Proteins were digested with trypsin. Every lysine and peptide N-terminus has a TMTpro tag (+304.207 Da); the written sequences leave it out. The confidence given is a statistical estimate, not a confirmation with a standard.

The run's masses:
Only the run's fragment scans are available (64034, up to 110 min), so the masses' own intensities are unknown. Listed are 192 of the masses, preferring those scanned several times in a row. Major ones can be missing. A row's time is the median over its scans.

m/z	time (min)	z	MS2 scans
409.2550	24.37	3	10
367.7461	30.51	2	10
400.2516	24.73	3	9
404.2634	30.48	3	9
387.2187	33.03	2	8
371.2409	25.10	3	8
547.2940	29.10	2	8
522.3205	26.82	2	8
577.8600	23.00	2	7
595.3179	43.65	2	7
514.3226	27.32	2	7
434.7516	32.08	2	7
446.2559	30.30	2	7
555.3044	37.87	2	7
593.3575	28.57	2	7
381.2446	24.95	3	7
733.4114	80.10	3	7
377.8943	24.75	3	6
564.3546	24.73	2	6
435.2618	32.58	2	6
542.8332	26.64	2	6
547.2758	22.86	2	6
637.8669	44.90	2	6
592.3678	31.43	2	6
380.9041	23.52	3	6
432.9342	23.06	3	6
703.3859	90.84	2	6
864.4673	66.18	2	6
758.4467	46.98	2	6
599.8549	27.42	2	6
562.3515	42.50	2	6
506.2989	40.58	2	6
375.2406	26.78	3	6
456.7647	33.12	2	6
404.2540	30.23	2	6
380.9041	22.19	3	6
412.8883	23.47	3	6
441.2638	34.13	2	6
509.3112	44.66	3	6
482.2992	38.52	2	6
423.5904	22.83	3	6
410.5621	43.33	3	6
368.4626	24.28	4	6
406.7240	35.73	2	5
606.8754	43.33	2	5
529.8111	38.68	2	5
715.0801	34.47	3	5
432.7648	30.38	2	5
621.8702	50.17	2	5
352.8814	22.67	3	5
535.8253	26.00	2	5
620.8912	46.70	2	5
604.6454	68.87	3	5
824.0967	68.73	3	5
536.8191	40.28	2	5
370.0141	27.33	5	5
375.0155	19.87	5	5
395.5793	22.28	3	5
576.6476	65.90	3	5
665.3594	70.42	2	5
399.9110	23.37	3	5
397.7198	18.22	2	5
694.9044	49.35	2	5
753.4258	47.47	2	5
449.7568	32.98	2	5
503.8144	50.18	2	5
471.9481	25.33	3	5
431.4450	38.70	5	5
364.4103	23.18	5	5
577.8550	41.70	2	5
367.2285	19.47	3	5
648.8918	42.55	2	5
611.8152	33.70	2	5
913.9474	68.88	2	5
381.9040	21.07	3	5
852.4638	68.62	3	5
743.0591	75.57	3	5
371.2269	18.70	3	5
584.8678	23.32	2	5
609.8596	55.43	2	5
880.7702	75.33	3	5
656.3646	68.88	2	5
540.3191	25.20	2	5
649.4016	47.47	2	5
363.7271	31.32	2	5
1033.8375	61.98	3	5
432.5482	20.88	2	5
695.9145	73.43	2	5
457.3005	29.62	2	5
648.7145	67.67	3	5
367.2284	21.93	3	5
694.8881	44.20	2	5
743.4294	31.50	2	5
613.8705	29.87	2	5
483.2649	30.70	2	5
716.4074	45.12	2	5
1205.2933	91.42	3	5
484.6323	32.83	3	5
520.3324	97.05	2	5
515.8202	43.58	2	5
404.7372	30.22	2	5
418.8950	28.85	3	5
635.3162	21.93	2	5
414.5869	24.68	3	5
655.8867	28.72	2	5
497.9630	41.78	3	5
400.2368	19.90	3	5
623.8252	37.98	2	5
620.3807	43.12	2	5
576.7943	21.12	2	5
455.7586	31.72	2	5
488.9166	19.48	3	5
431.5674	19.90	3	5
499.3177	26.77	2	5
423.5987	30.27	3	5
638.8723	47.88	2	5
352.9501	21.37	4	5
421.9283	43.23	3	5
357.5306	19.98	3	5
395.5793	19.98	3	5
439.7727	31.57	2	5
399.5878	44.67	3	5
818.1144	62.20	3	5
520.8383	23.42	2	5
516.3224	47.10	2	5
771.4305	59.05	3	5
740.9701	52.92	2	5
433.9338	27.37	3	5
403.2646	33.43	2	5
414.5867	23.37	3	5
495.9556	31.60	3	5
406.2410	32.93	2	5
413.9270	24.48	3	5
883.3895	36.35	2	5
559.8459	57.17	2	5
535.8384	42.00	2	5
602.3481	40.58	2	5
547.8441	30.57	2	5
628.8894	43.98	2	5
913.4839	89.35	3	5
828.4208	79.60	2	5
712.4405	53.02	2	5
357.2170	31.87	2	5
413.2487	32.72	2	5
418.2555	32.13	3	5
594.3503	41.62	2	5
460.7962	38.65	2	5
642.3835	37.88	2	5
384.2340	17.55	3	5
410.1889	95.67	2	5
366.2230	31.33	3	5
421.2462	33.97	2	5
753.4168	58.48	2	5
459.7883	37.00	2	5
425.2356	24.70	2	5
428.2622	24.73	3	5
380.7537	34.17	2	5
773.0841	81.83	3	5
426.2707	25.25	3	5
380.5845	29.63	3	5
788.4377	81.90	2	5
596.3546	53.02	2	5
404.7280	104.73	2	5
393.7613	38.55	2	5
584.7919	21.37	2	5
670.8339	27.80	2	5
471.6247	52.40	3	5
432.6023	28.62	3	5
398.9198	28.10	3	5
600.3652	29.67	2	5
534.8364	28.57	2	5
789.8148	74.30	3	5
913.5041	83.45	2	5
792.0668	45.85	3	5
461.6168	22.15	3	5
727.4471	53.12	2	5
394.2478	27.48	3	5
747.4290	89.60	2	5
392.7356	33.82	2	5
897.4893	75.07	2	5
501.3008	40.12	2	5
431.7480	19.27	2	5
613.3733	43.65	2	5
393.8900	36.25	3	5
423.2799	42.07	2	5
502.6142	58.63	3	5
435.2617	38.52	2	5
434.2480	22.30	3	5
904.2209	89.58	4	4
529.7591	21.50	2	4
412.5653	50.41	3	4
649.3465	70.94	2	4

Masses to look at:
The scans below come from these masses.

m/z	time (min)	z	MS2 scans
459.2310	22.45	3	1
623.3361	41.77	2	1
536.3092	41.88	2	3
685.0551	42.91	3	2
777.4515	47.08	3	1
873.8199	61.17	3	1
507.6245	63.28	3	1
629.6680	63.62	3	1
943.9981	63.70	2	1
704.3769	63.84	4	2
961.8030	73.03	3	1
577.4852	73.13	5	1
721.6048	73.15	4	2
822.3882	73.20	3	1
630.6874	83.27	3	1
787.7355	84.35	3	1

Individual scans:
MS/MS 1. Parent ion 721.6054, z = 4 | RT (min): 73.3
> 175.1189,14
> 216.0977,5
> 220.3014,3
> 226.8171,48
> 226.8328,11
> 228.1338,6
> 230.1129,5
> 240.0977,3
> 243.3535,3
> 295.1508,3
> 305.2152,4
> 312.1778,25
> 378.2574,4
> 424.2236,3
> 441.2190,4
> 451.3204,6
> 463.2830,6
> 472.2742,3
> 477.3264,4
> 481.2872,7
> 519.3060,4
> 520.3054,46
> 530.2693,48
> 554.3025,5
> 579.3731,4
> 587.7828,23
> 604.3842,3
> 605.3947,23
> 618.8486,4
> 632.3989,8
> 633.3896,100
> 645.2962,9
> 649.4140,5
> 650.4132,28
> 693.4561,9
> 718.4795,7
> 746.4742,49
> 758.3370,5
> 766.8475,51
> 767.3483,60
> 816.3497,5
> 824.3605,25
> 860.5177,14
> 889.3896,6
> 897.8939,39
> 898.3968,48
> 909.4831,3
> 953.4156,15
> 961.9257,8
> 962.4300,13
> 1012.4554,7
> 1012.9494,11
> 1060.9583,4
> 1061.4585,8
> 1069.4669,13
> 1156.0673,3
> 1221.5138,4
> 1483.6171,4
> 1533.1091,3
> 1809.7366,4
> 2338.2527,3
Sequences that fit:
#1 GTGLLNTQFDGWDDYRGEIEHR (confidence 0.99)
Marked peaks:
| m/z | ion |
|---|---|
| 633.39 | b4 |
| 767.35 | y12++ 13C |
| 766.85 | y12++ |
| 746.47 | b5 |
| 898.40 | y14++ 13C |
| 530.27 | y8++ |
| 520.31 | b3 |
| 897.89 | y14++ |
| 824.36 | y13++ |
| 312.18 | y2 |
| 605.39 | a4 |
| 587.78 | y9++ |
| 953.42 | y15-NH3++ |
| 175.12 | y1 |
| 860.52 | b6 |
| 1069.47 | y17++ |
| 962.43 | y15++ 13C |
| 1012.95 | y16++ 13C |
| 645.30 | y10++ |
| 961.93 | y15++ |
| 1061.46 | y17-NH3++ 13C |
| 1012.46 | y16++ |
| 718.48 | a5 |
| 228.13 | int(LN) |
| 889.39 | y14-NH3++ |
| 463.28 | b2 |
| 554.30 | y4 |
| 216.10 | int(NT) |
| 758.34 | y12-NH3++ |
| 230.11 | int(TQ) |
| 441.22 | y3 |
| 305.22 | intact tag |
| 1060.96 | y17-NH3++ |
| 295.15 | y2-NH3 |

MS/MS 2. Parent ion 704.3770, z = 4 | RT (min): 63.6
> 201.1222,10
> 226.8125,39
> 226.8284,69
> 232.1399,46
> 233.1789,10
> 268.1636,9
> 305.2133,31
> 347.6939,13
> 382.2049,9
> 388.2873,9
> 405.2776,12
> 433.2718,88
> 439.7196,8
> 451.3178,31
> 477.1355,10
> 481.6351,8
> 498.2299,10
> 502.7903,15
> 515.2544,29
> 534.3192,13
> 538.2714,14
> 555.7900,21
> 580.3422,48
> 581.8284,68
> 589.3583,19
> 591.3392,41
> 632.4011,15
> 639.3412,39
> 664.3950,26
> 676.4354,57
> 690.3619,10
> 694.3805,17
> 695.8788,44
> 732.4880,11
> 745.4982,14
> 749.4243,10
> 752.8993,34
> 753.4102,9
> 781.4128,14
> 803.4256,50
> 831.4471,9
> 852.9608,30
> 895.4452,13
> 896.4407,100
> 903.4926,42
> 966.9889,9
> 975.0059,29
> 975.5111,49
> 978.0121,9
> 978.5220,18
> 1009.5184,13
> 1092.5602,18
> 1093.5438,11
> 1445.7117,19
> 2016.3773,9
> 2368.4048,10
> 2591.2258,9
Sequences that fit:
#1 QFNSDITVTNLDGTGKPAN[+0.9840]GR (confidence 0.98)
Marked peaks:
| m/z | ion |
|---|---|
| 896.44 | b5 |
| 433.27 | b1 |
| 581.83 | y9++ |
| 803.43 | y13++ |
| 580.34 | b2 |
| 232.14 | y2 |
| 695.88 | y11++ |
| 903.49 | y15++ |
| 639.34 | y10++ |
| 752.90 | y12++ |
| 305.21 | intact tag |
| 852.96 | y14++ |
| 515.25 | y5 |
| 1092.56 | b7-H2O |
| 694.38 | b3 |
| 502.79 | y7++ |
| 781.41 | b4 |
| 1009.52 | b6 |
| 405.28 | a1 |
| 1093.54 | b7-NH3 |
| 201.12 | int(TV) |
| 498.23 | y5-NH3 |

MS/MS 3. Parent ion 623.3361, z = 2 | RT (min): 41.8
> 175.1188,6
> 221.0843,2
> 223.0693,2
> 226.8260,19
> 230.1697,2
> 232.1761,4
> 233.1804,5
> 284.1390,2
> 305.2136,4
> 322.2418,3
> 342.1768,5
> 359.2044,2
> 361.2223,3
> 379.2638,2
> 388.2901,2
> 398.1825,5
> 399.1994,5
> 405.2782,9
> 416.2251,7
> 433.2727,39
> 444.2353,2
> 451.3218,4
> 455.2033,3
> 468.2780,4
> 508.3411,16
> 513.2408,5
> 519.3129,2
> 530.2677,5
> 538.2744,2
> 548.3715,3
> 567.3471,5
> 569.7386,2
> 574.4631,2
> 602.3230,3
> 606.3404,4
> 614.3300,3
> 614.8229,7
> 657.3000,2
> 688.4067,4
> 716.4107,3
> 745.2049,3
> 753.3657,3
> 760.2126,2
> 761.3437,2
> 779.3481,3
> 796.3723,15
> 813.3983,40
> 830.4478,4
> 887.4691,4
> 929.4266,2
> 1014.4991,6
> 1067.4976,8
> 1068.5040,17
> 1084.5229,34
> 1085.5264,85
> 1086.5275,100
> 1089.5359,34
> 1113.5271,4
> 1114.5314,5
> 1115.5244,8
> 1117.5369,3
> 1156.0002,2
Sequences that fit:
#1 QPWNGPSR (confidence 0.99)
Marked peaks:
| m/z | ion |
|---|---|
| 813.40 | y7 |
| 433.27 | b1 |
| 796.37 | y7-NH3 |
| 405.28 | a1 |
| 614.82 | precursor-NH3++ |
| 416.23 | y4 |
| 175.12 | y1 |
| 530.27 | y5 |
| 399.20 | y4-NH3 |
| 513.24 | y5-NH3 |
| 398.18 | int(PWN) |
| 342.18 | y3-NH3 |
| 305.21 | intact tag |
| 887.47 | b5 |
| 830.45 | b4 |
| 688.41 | a3 |
| 614.33 | precursor-H2O++ |
| 716.41 | b3 |
| 455.20 | int(PWNG) |
| 359.20 | y3 |

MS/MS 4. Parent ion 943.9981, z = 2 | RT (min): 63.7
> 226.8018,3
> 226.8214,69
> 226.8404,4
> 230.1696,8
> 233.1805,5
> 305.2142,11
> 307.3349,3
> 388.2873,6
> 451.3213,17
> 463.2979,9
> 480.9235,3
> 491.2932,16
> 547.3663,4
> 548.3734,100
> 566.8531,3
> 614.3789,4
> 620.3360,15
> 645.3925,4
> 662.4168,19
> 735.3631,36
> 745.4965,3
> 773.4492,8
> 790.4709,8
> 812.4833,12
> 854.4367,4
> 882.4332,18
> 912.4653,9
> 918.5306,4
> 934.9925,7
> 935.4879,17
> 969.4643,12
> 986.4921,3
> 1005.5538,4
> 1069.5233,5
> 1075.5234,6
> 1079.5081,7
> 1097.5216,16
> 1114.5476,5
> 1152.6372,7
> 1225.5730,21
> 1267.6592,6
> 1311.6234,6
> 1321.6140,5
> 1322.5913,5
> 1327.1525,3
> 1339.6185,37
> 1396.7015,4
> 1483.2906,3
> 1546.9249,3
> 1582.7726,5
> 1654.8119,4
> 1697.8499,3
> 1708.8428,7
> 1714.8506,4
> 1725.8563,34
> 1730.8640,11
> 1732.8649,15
Sequences that fit:
#1 WEDFSQQNPK (confidence 0.99)
Marked peaks:
| m/z | ion |
|---|---|
| 548.37 | y2 |
| 1339.62 | b8 |
| 735.36 | b3 |
| 1225.57 | b7 |
| 662.42 | y3 |
| 882.43 | b4 |
| 451.32 | y1 |
| 935.49 | precursor-NH3++ |
| 491.29 | b1 |
| 1097.52 | b6 |
| 620.34 | b2 |
| 969.46 | b5 |
| 305.21 | intact tag |
| 463.30 | a1 |
| 773.45 | y4-NH3 |
| 790.47 | y4 |
| 1152.64 | y7 |
| 1079.51 | b6-H2O |
| 934.99 | precursor-H2O++ |
| 1311.62 | a8 |
| 1267.66 | y8 |
| 1322.59 | b8-NH3 |
| 1069.52 | a6 |
| 1321.61 | b8-H2O |
| 1005.55 | y6 |
| 645.39 | y3-NH3 |
| 1396.70 | y9 |
| 918.53 | y5 |
| 854.44 | a4 |

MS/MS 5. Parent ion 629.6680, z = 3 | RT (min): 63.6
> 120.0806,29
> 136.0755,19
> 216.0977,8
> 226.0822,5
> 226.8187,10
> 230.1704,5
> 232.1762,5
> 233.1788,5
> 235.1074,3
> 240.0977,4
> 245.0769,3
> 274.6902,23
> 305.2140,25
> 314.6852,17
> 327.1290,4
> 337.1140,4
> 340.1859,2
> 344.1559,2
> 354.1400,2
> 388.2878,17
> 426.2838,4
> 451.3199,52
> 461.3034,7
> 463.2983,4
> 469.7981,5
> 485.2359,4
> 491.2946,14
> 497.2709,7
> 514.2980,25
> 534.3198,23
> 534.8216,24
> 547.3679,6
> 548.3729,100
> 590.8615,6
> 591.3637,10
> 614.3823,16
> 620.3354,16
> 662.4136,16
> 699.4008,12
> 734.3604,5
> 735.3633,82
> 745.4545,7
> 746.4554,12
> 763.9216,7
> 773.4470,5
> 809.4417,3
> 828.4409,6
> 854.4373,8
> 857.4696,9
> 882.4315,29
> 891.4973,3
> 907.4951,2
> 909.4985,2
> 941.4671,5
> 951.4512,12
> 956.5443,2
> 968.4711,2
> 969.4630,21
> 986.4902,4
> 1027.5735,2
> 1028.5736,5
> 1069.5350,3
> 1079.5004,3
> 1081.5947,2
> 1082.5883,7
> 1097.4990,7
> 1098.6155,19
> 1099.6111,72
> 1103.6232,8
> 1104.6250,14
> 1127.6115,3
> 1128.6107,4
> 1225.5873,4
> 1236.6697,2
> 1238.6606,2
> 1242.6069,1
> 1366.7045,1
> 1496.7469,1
The same neutral mass as scan 4, at another charge and at about the same time. Recurring here: that scan's b2, b3, b4, b5, b7, y1, y2 and y3.
Sequences that fit:
#1 WEDFSQQNPK (confidence 0.99)
Marked peaks:
| m/z | ion |
|---|---|
| 548.37 | y2 |
| 735.36 | b3 |
| 451.32 | y1 |
| 882.43 | b4 |
| 120.08 | immonium F |
| 305.21 | intact tag |
| 274.69 | y2++ |
| 969.46 | b5 |
| 620.34 | b2 |
| 662.41 | y3 |
| 491.29 | b1 |
| 951.45 | b5-H2O |
| 854.44 | a4 |
| 216.10 | int(SQ) |
| 941.47 | a5 |
| 773.45 | y4-NH3 |
| 463.30 | a1 |
| 1225.59 | b7 |
| 245.08 | int(ED) |
| 235.11 | int(FS) |
| 344.16 | int(SQQ) |

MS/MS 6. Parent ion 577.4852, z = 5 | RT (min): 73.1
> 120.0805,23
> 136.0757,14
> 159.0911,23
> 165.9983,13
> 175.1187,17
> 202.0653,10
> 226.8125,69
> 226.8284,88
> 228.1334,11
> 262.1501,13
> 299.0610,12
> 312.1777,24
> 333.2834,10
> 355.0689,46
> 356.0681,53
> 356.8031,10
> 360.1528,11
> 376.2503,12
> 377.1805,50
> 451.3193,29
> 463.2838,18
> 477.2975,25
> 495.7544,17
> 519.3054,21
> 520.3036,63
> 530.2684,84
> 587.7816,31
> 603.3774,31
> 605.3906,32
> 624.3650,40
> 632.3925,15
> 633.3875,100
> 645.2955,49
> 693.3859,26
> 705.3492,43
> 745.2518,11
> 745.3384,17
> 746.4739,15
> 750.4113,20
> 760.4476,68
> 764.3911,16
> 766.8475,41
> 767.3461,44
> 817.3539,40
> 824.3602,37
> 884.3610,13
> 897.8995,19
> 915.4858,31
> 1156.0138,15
The same neutral mass as scan 1, in a different charge state and at about the same time. Recurring here: scan 1's y1, y2, y8++, y9++, y10++, y12++, y13++ and y14++.
Sequences that fit:
#1 GTGLLNTQFDGWDDYRGEIEHR (confidence 0.99)
Marked peaks:
| m/z | ion |
|---|---|
| 633.39 | b4 |
| 530.27 | y8++ |
| 520.30 | b3 |
| 377.18 | int(TQF) |
| 645.30 | y10++ |
| 767.35 | y12++ 13C |
| 766.85 | y12++ |
| 824.36 | y13++ |
| 605.39 | a4 |
| 587.78 | y9++ |
| 312.18 | y2 |
| 120.08 | immonium F |
| 159.09 | immonium W |
| 897.90 | y14++ |
| 463.28 | b2 |
| 175.12 | y1 |
| 746.47 | b5 |
| 136.08 | immonium Y |

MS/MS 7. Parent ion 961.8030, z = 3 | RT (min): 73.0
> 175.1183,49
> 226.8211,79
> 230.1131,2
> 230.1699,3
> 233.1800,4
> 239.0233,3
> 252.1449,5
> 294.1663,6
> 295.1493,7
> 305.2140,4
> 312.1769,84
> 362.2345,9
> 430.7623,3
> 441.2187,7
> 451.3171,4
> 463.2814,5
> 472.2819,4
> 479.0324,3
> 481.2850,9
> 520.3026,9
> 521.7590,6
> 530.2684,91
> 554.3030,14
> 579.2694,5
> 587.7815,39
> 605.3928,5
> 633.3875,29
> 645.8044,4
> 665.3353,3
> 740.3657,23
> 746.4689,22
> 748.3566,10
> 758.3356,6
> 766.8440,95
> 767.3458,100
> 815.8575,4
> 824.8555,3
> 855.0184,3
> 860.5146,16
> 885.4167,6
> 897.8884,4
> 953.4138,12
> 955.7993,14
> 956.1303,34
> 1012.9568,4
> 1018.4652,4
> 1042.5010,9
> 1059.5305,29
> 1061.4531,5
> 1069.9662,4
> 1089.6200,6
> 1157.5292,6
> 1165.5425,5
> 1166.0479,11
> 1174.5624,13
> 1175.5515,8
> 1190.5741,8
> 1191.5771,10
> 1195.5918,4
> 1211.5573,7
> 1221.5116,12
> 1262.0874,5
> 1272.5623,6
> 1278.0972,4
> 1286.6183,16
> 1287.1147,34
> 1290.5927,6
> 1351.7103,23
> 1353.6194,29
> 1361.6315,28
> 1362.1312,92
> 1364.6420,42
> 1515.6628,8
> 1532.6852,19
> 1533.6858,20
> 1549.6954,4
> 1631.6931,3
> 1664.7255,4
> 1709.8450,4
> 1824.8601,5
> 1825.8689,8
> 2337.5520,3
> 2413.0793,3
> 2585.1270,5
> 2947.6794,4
Same neutral mass as scan 6, in a different charge state and at about the same time. Recurring here: scan 6's b4, b5, y1, y2, y8++, y9++, y12++ and y14++.
Sequences that fit:
#1 GTGLLNTQFDGWDDYRGEIEHR (confidence 0.99)
Marked peaks:
| m/z | ion |
|---|---|
| 767.35 | y12++ 13C |
| 766.84 | y12++ |
| 530.27 | y8++ |
| 312.18 | y2 |
| 175.12 | y1 |
| 587.78 | y9++ |
| 1287.11 | b20++ 13C |
| 956.13 | precursor-NH3+++ |
| 1059.53 | y8 |
| 633.39 | b4 |
| 1351.71 | b10 |
| 740.37 | y6 |
| 746.47 | b5 |
| 1533.69 | y12 13C |
| 1532.69 | y12 |
| 860.51 | b6 |
| 1286.62 | b20++ |
| 955.80 | precursor-H2O+++ |
| 554.30 | y4 |
| 1174.56 | y9 |
| 953.41 | y15-NH3++ |
| 1166.05 | b18++ 13C |
| 362.23 | b1 |
| 1042.50 | y8-NH3 |
| 520.30 | b3 |
| 1515.66 | y12-NH3 |
| 1825.87 | b14 13C |
| 441.22 | y3 |
| 295.15 | y2-NH3 |
| 1272.56 | y10-NH3 |
| 1089.62 | b8 |
| 758.34 | y12-NH3++ |
| 521.76 | y8-NH3++ |
| 294.17 | y2-H2O |
| 1157.53 | y9-NH3 |
| 605.39 | a4 |
| 1165.54 | b18++ |
| 1824.86 | b14 |
| 579.27 | y9-NH3++ |
| 463.28 | b2 |
| 1278.10 | b20-NH3++ |
| 305.21 | intact tag |
| 1709.85 | b13 |
| 897.89 | y14++ |
| 665.34 | y5-H2O |
| 230.11 | int(TQ) |

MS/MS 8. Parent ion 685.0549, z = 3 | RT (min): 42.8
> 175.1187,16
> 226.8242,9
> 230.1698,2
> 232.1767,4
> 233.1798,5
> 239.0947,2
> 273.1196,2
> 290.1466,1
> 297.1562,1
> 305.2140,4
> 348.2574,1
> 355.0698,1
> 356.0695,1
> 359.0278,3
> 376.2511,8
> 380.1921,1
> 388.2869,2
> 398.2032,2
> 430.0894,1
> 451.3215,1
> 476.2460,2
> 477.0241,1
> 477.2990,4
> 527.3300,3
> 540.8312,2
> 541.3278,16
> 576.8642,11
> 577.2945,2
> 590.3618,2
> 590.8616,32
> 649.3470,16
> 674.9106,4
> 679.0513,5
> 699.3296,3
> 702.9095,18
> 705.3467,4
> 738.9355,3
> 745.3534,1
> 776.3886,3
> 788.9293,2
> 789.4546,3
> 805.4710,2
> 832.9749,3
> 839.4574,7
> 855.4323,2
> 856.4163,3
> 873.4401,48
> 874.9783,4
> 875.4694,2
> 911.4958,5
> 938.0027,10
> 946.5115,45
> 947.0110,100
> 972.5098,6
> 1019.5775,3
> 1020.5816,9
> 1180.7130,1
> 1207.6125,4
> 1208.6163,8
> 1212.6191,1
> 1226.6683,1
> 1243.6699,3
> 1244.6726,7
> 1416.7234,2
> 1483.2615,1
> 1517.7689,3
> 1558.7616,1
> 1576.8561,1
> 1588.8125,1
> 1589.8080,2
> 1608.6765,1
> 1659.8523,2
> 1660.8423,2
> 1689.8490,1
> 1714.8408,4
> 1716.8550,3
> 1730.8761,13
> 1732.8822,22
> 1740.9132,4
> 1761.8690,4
Sequences that fit:
#1 ATGDKVPAGATSVDR (confidence 0.99)
Marked peaks:
| m/z | ion |
|---|---|
| 873.44 | y9 |
| 590.86 | b6++ |
| 702.91 | y11++ |
| 175.12 | y1 |
| 541.33 | b5++ |
| 649.35 | b4 |
| 376.25 | b1 |
| 839.46 | y14++ |
| 972.51 | y10 |
| 679.05 | precursor-H2O+++ |
| 305.21 | intact tag |
| 705.35 | y7 |
| 674.91 | b8++ |
| 477.30 | b2 |
| 776.39 | y8 |
| 738.94 | b10++ |
| 789.45 | b11++ |
| 856.42 | y9-NH3 |
| 832.97 | b12++ |
| 855.43 | y9-H2O |
| 788.93 | y13++ |
| 476.25 | y4 |
| 398.20 | int(PAGAT) |
| 577.29 | y5 |
| 273.12 | y2-NH3 |
| 348.26 | a1 |
| 290.15 | y2 |
| 1180.71 | b6 |
| 297.16 | int(PAGA) |
| 1576.86 | y13 |

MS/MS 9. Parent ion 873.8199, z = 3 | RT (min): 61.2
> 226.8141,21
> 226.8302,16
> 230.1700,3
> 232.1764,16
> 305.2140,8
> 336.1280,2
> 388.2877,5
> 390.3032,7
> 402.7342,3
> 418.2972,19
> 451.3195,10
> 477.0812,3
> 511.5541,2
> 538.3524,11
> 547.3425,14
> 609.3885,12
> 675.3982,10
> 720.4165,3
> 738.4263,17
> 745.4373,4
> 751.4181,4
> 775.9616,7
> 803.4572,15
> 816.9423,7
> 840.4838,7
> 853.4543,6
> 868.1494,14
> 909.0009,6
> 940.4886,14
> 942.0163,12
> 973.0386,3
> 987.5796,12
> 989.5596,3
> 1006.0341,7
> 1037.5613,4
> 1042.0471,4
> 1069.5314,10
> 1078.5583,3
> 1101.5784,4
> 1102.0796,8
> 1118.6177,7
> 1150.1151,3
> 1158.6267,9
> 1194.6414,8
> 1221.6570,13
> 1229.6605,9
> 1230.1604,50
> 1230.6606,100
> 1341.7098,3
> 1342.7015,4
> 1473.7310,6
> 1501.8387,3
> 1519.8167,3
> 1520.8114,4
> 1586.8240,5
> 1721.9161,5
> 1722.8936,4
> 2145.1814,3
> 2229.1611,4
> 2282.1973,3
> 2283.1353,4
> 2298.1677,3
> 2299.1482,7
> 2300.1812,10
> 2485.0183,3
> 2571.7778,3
Sequences that fit:
#1 LEQQALMKESDEASK (confidence 0.99)
Marked peaks:
| m/z | ion |
|---|---|
| 418.30 | b1 |
| 738.43 | y4 |
| 803.46 | b4 |
| 547.34 | b2 |
| 940.49 | y6 |
| 868.15 | precursor-NH3+++ |
| 987.58 | b6 |
| 609.39 | y3 |
| 538.35 | y2 |
| 675.40 | b3 |
| 451.32 | y1 |
| 1069.53 | y7 |
| 305.21 | intact tag |
| 1102.08 | y14++ 13C |
| 775.96 | b8++ |
| 1118.62 | b7 |
| 840.48 | b9++ |
| 390.30 | a1 |
| 816.94 | y9++ |
| 1006.03 | b12++ |
| 853.45 | y5 |
| 909.00 | y11++ |
| 751.42 | y8++ |
| 1101.58 | y14++ |
| 720.42 | y4-H2O |
| 973.04 | y12++ |
| 1501.84 | y8 |

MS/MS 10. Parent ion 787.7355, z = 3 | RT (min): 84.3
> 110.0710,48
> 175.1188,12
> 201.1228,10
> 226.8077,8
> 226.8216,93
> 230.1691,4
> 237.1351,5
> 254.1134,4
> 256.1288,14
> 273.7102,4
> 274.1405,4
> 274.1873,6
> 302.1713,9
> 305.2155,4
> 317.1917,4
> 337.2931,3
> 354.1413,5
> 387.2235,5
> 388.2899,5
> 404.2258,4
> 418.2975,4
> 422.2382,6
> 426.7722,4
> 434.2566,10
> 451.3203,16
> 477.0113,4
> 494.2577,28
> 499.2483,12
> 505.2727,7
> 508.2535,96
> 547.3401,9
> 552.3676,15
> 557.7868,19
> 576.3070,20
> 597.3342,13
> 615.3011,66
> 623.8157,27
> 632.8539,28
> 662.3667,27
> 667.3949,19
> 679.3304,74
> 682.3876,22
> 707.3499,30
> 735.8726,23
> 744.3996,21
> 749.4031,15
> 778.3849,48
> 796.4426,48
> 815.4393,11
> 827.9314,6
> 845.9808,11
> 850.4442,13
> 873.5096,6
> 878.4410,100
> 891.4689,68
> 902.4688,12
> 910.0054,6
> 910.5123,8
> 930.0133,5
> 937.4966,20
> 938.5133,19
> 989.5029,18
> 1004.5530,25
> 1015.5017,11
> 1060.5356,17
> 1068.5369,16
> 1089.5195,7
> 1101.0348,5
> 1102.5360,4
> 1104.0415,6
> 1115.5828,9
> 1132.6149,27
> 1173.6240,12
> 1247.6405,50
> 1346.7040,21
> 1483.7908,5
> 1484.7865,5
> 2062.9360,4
Sequences that fit:
#1 EIDSEHVDQILAMATSAAR (confidence 0.99)
Marked peaks:
| m/z | ion |
|---|---|
| 878.44 | b5 |
| 508.25 | b6++ |
| 679.33 | b9++ |
| 891.47 | y9 |
| 615.30 | b8++ |
| 1247.64 | y12 |
| 110.07 | immonium H |
| 778.38 | y8 |
| 707.35 | y7 |
| 662.37 | b3 |
| 1132.61 | y11 |
| 1004.55 | y10 |
| 735.87 | b10++ |
| 1346.70 | y13 |
| 576.31 | y6 |
| 557.79 | b7++ |
| 749.40 | b4 |
| 850.44 | a5 |
| 175.12 | y1 |
| 499.25 | b6-H2O++ |
| 1015.50 | b6 |
| 434.26 | b1 |
| 547.34 | b2 |
| 1115.58 | y11-NH3 |
| 505.27 | y5 |
| 827.93 | b12++ |
| 354.14 | int(SEH) |
| 237.14 | int(HV) |
| 404.23 | y4 |
| 305.22 | intact tag |
| 317.19 | y3 |

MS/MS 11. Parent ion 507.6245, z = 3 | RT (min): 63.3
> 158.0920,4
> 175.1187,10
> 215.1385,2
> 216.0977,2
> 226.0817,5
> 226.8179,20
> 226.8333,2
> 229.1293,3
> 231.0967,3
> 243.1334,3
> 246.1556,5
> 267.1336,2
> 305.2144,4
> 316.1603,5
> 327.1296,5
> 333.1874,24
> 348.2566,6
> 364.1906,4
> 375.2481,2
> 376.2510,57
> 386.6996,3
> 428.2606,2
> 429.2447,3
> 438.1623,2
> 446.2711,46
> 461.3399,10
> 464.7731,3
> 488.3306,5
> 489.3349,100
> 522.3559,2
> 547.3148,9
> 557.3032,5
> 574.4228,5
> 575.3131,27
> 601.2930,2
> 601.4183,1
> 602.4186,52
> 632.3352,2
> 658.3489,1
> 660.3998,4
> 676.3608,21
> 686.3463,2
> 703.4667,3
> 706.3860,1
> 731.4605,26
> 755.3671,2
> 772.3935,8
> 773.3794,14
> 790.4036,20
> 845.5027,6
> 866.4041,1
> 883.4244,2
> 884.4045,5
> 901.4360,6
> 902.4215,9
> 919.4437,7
Sequences that fit:
#1 ALLENTELSAR (confidence 0.99)
Marked peaks:
| m/z | ion |
|---|---|
| 489.33 | b2 |
| 376.25 | b1 |
| 602.42 | b3 |
| 446.27 | y4 |
| 575.31 | y5 |
| 731.46 | b4 |
| 333.19 | y3 |
| 676.36 | y6 |
| 790.40 | y7 |
| 773.38 | y7-NH3 |
| 175.12 | y1 |
| 461.34 | a2 |
| 902.42 | y8-NH3 |
| 772.39 | y7-H2O |
| 919.44 | y8 |
| 348.26 | a1 |
| 901.44 | y8-H2O |
| 845.50 | b5 |
| 557.30 | y5-H2O |
| 574.42 | a3 |
| 246.16 | y2 |
| 316.16 | y3-NH3 |
| 305.21 | intact tag |
| 158.09 | y1-NH3 |
| 703.47 | a4 |
| 231.10 | int(TE) |
| 229.13 | y2-NH3 |
| 243.13 | int(LE) |
| 429.24 | y4-NH3 |
| 386.70 | y7-H2O++ |
| 215.14 | int(LE-CO) |
| 216.10 | int(NT) |
| 428.26 | y4-H2O |
| 658.35 | y6-H2O |

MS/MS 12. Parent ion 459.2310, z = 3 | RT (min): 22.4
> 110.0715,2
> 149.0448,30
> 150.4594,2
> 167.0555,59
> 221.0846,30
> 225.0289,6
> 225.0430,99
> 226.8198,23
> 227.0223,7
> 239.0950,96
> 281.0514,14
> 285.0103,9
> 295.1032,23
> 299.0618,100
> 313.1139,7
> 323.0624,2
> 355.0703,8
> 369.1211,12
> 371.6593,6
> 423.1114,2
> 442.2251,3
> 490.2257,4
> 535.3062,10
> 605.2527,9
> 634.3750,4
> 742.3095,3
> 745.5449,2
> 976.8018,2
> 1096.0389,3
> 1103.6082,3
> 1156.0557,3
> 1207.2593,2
Sequences that fit:
#1 TEVHDQ[+0.9840]GER (confidence 0.60)
Marked peaks:
| m/z | ion |
|---|---|
| 535.31 | b2 |
| 605.25 | y5 |
| 371.66 | y6++ |
| 490.23 | y4 |
| 634.38 | b3 |
| 742.31 | y6 |
| 110.07 | immonium H |

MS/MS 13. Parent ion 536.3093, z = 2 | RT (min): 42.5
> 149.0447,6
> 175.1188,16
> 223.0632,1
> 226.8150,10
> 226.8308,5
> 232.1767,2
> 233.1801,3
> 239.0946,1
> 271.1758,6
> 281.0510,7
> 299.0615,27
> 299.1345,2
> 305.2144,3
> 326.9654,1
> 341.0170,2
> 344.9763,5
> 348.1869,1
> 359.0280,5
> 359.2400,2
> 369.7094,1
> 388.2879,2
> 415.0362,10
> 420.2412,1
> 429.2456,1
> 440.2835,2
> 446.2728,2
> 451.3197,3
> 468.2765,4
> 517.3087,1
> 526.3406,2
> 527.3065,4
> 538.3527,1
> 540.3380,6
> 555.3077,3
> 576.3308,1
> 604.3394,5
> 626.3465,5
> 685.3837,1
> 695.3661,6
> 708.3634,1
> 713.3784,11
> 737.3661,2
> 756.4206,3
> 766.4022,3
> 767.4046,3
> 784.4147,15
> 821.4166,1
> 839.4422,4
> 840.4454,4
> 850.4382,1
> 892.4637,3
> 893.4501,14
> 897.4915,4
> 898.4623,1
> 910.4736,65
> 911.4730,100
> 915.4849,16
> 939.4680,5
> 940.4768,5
Sequences that fit:
#1 YSASALR (confidence 0.99)
Marked peaks:
| m/z | ion |
|---|---|
| 175.12 | y1 |
| 784.41 | b5 |
| 713.38 | b4 |
| 271.18 | y2-NH3 |
| 695.37 | b4-H2O |
| 604.34 | y6 |
| 626.35 | b3 |
| 468.28 | b1 |
| 527.31 | precursor-H2O++ |
| 897.49 | b6 |
| 305.21 | intact tag |
| 555.31 | b2 |
| 756.42 | a5 |
| 766.40 | b5-H2O |
| 440.28 | a1 |
| 446.27 | y4 |
| 359.24 | y3 |
| 517.31 | y5 |
| 685.38 | a4 |
| 429.25 | y4-NH3 |

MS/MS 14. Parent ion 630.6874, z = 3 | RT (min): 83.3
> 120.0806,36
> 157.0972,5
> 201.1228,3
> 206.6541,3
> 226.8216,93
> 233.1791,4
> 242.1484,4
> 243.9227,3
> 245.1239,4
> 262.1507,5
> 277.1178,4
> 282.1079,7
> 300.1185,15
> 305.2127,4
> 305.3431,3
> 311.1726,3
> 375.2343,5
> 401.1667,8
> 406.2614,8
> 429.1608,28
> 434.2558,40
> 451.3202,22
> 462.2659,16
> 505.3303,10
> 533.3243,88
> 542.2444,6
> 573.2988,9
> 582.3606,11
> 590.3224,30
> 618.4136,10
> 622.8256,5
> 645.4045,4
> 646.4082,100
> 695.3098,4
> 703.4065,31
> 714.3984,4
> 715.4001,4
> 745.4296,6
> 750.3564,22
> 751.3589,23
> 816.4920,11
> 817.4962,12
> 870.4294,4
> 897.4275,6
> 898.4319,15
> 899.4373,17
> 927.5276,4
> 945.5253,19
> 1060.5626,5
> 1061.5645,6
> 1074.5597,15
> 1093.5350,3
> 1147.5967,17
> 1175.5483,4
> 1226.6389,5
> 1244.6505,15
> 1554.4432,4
Sequences that fit:
#1 EVIPSDELLQSLSR (confidence 0.99)
Marked peaks:
| m/z | ion |
|---|---|
| 646.41 | b3 |
| 533.32 | b2 |
| 434.26 | b1 |
| 703.41 | y6 |
| 590.32 | y5 |
| 429.16 | int(PSDE) |
| 945.53 | b6 |
| 1147.60 | y10 |
| 462.27 | y4 |
| 1074.56 | b7 |
| 1244.65 | y11 |
| 300.12 | int(PSD) |
| 817.50 | y7 13C |
| 816.49 | y7 |
| 505.33 | a2 |
| 618.41 | a3 |
| 573.30 | y5-NH3 |
| 406.26 | a1 |
| 282.11 | int(PSD-H2O) |
| 542.24 | int(PSDEL) |
| 1061.56 | y9 13C |
| 262.15 | y2 |
| 622.83 | y11++ |
| 1060.56 | y9 |
| 375.23 | y3 |
| 1226.64 | y11-H2O |
| 305.21 | intact tag |
| 245.12 | y2-NH3 |
| 242.15 | int(LQ) |
| 201.12 | int(SL) |

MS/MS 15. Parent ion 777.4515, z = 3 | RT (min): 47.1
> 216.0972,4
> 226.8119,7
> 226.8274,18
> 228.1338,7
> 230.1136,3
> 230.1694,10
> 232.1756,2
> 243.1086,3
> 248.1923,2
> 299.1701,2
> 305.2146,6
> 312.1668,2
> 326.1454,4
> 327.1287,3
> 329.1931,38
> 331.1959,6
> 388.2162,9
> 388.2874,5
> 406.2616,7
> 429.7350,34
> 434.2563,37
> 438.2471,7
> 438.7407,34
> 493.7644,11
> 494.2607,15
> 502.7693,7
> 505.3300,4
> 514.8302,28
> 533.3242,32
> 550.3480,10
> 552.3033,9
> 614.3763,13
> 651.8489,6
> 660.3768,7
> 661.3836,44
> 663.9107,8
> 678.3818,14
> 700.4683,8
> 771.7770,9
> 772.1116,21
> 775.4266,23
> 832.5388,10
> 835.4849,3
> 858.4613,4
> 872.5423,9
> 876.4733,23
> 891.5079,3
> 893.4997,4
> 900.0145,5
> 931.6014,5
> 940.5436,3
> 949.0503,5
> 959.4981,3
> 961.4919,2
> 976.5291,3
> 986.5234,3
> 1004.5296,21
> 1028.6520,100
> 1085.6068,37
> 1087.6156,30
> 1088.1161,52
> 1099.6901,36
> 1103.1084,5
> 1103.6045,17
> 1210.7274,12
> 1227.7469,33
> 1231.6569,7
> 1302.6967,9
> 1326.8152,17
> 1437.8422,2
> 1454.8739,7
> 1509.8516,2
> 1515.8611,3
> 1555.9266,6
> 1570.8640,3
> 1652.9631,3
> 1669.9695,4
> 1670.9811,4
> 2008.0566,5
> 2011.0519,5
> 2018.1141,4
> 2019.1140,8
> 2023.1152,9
Sequences that fit:
#1 EVQNTQVQAPVAKPGR (confidence 0.99)
Marked peaks:
| m/z | ion |
|---|---|
| 1028.65 | y7 |
| 661.38 | b3 |
| 329.19 | y3 |
| 434.26 | b1 |
| 1099.69 | y8 |
| 1227.75 | y9 |
| 533.32 | b2 |
| 514.83 | y7++ |
| 876.47 | b5 |
| 775.43 | b4 |
| 1004.53 | b6 |
| 772.11 | precursor-NH3+++ 13C |
| 1326.82 | y10 |
| 1103.60 | b7 |
| 614.38 | y9++ |
| 1210.73 | y9-NH3 |
| 832.54 | y5 |
| 550.35 | y8++ |
| 1302.70 | b9 |
| 771.78 | precursor-NH3+++ |
| 700.47 | int(PVAK) |
| 663.91 | y10++ |
| 1231.66 | b8 |
| 228.13 | int(VQ) |
| 1454.87 | y11 |
| 406.26 | a1 |
| 305.21 | intact tag |
| 1555.93 | y12 |
| 931.60 | y6 |
| 949.05 | y15++ |
| 505.33 | a2 |
| 1670.98 | y13 13C |
| 858.46 | b5-H2O |
| 216.10 | int(NT) |
| 1669.97 | y13 |
| 940.54 | y15-NH3++ |
| 986.52 | b6-H2O |
| 230.11 | int(TQ) |
| 243.11 | int(QN) |
| 835.48 | y13++ |
| 312.17 | y3-NH3 |
| 1437.84 | y11-NH3 |
| 299.17 | int(VQA) |

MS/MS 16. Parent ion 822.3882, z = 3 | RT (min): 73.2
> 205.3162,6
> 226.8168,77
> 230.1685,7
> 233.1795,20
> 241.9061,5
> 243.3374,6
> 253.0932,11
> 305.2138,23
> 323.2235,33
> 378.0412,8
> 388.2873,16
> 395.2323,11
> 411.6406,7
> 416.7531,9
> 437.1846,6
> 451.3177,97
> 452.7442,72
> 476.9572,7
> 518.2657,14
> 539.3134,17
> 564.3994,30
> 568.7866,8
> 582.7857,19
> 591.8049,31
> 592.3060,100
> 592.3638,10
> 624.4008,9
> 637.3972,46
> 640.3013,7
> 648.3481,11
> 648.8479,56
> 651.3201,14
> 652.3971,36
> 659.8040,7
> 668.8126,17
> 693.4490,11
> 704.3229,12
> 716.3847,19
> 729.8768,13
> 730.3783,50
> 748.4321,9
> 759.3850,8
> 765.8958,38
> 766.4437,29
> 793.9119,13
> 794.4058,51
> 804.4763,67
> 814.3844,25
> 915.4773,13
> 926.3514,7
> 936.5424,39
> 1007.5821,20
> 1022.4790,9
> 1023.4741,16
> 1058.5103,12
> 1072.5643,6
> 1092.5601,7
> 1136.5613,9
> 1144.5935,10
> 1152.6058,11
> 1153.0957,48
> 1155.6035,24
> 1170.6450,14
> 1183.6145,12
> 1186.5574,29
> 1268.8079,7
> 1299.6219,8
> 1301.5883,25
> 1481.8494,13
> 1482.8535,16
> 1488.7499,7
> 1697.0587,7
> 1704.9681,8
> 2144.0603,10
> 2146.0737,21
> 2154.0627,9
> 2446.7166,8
Sequences that fit:
#1 SFIHDMEN[+0.9840]GAMIYGAAYNR (confidence 0.99)
Marked peaks:
| m/z | ion |
|---|---|
| 452.74 | b5++ |
| 652.40 | b3 |
| 1186.56 | y11 |
| 814.38 | y7 |
| 1301.59 | y12 |
| 305.21 | intact tag |
| 582.79 | b7++ |
| 668.81 | b9++ |
| 539.31 | b2 |
| 651.32 | y6 |
| 518.27 | b6++ |
| 704.32 | b10++ |
| 1058.51 | y9 |
| 395.23 | b4++ |
| 624.40 | a3 |
| 659.80 | b9-H2O++ |
| 640.30 | b8++ |

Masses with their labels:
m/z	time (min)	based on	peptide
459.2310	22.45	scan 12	TEVHDQ[+0.9840]GER (uncertain)
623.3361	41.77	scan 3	QPWNGPSR
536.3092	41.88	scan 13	YSASALR
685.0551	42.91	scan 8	ATGDKVPAGATSVDR
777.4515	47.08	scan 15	EVQNTQVQAPVAKPGR
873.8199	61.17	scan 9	LEQQALMKESDEASK
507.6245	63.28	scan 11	ALLENTELSAR
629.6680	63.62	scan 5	WEDFSQQNPK
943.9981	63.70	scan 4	WEDFSQQNPK
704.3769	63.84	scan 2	QFNSDITVTNLDGTGKPAN[+0.9840]GR
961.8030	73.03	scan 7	GTGLLNTQFDGWDDYRGEIEHR
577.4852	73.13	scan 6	GTGLLNTQFDGWDDYRGEIEHR
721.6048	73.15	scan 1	GTGLLNTQFDGWDDYRGEIEHR
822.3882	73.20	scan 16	SFIHDMEN[+0.9840]GAMIYGAAYNR
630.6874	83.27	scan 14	EVIPSDELLQSLSR
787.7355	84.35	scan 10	EIDSEHVDQILAMATSAAR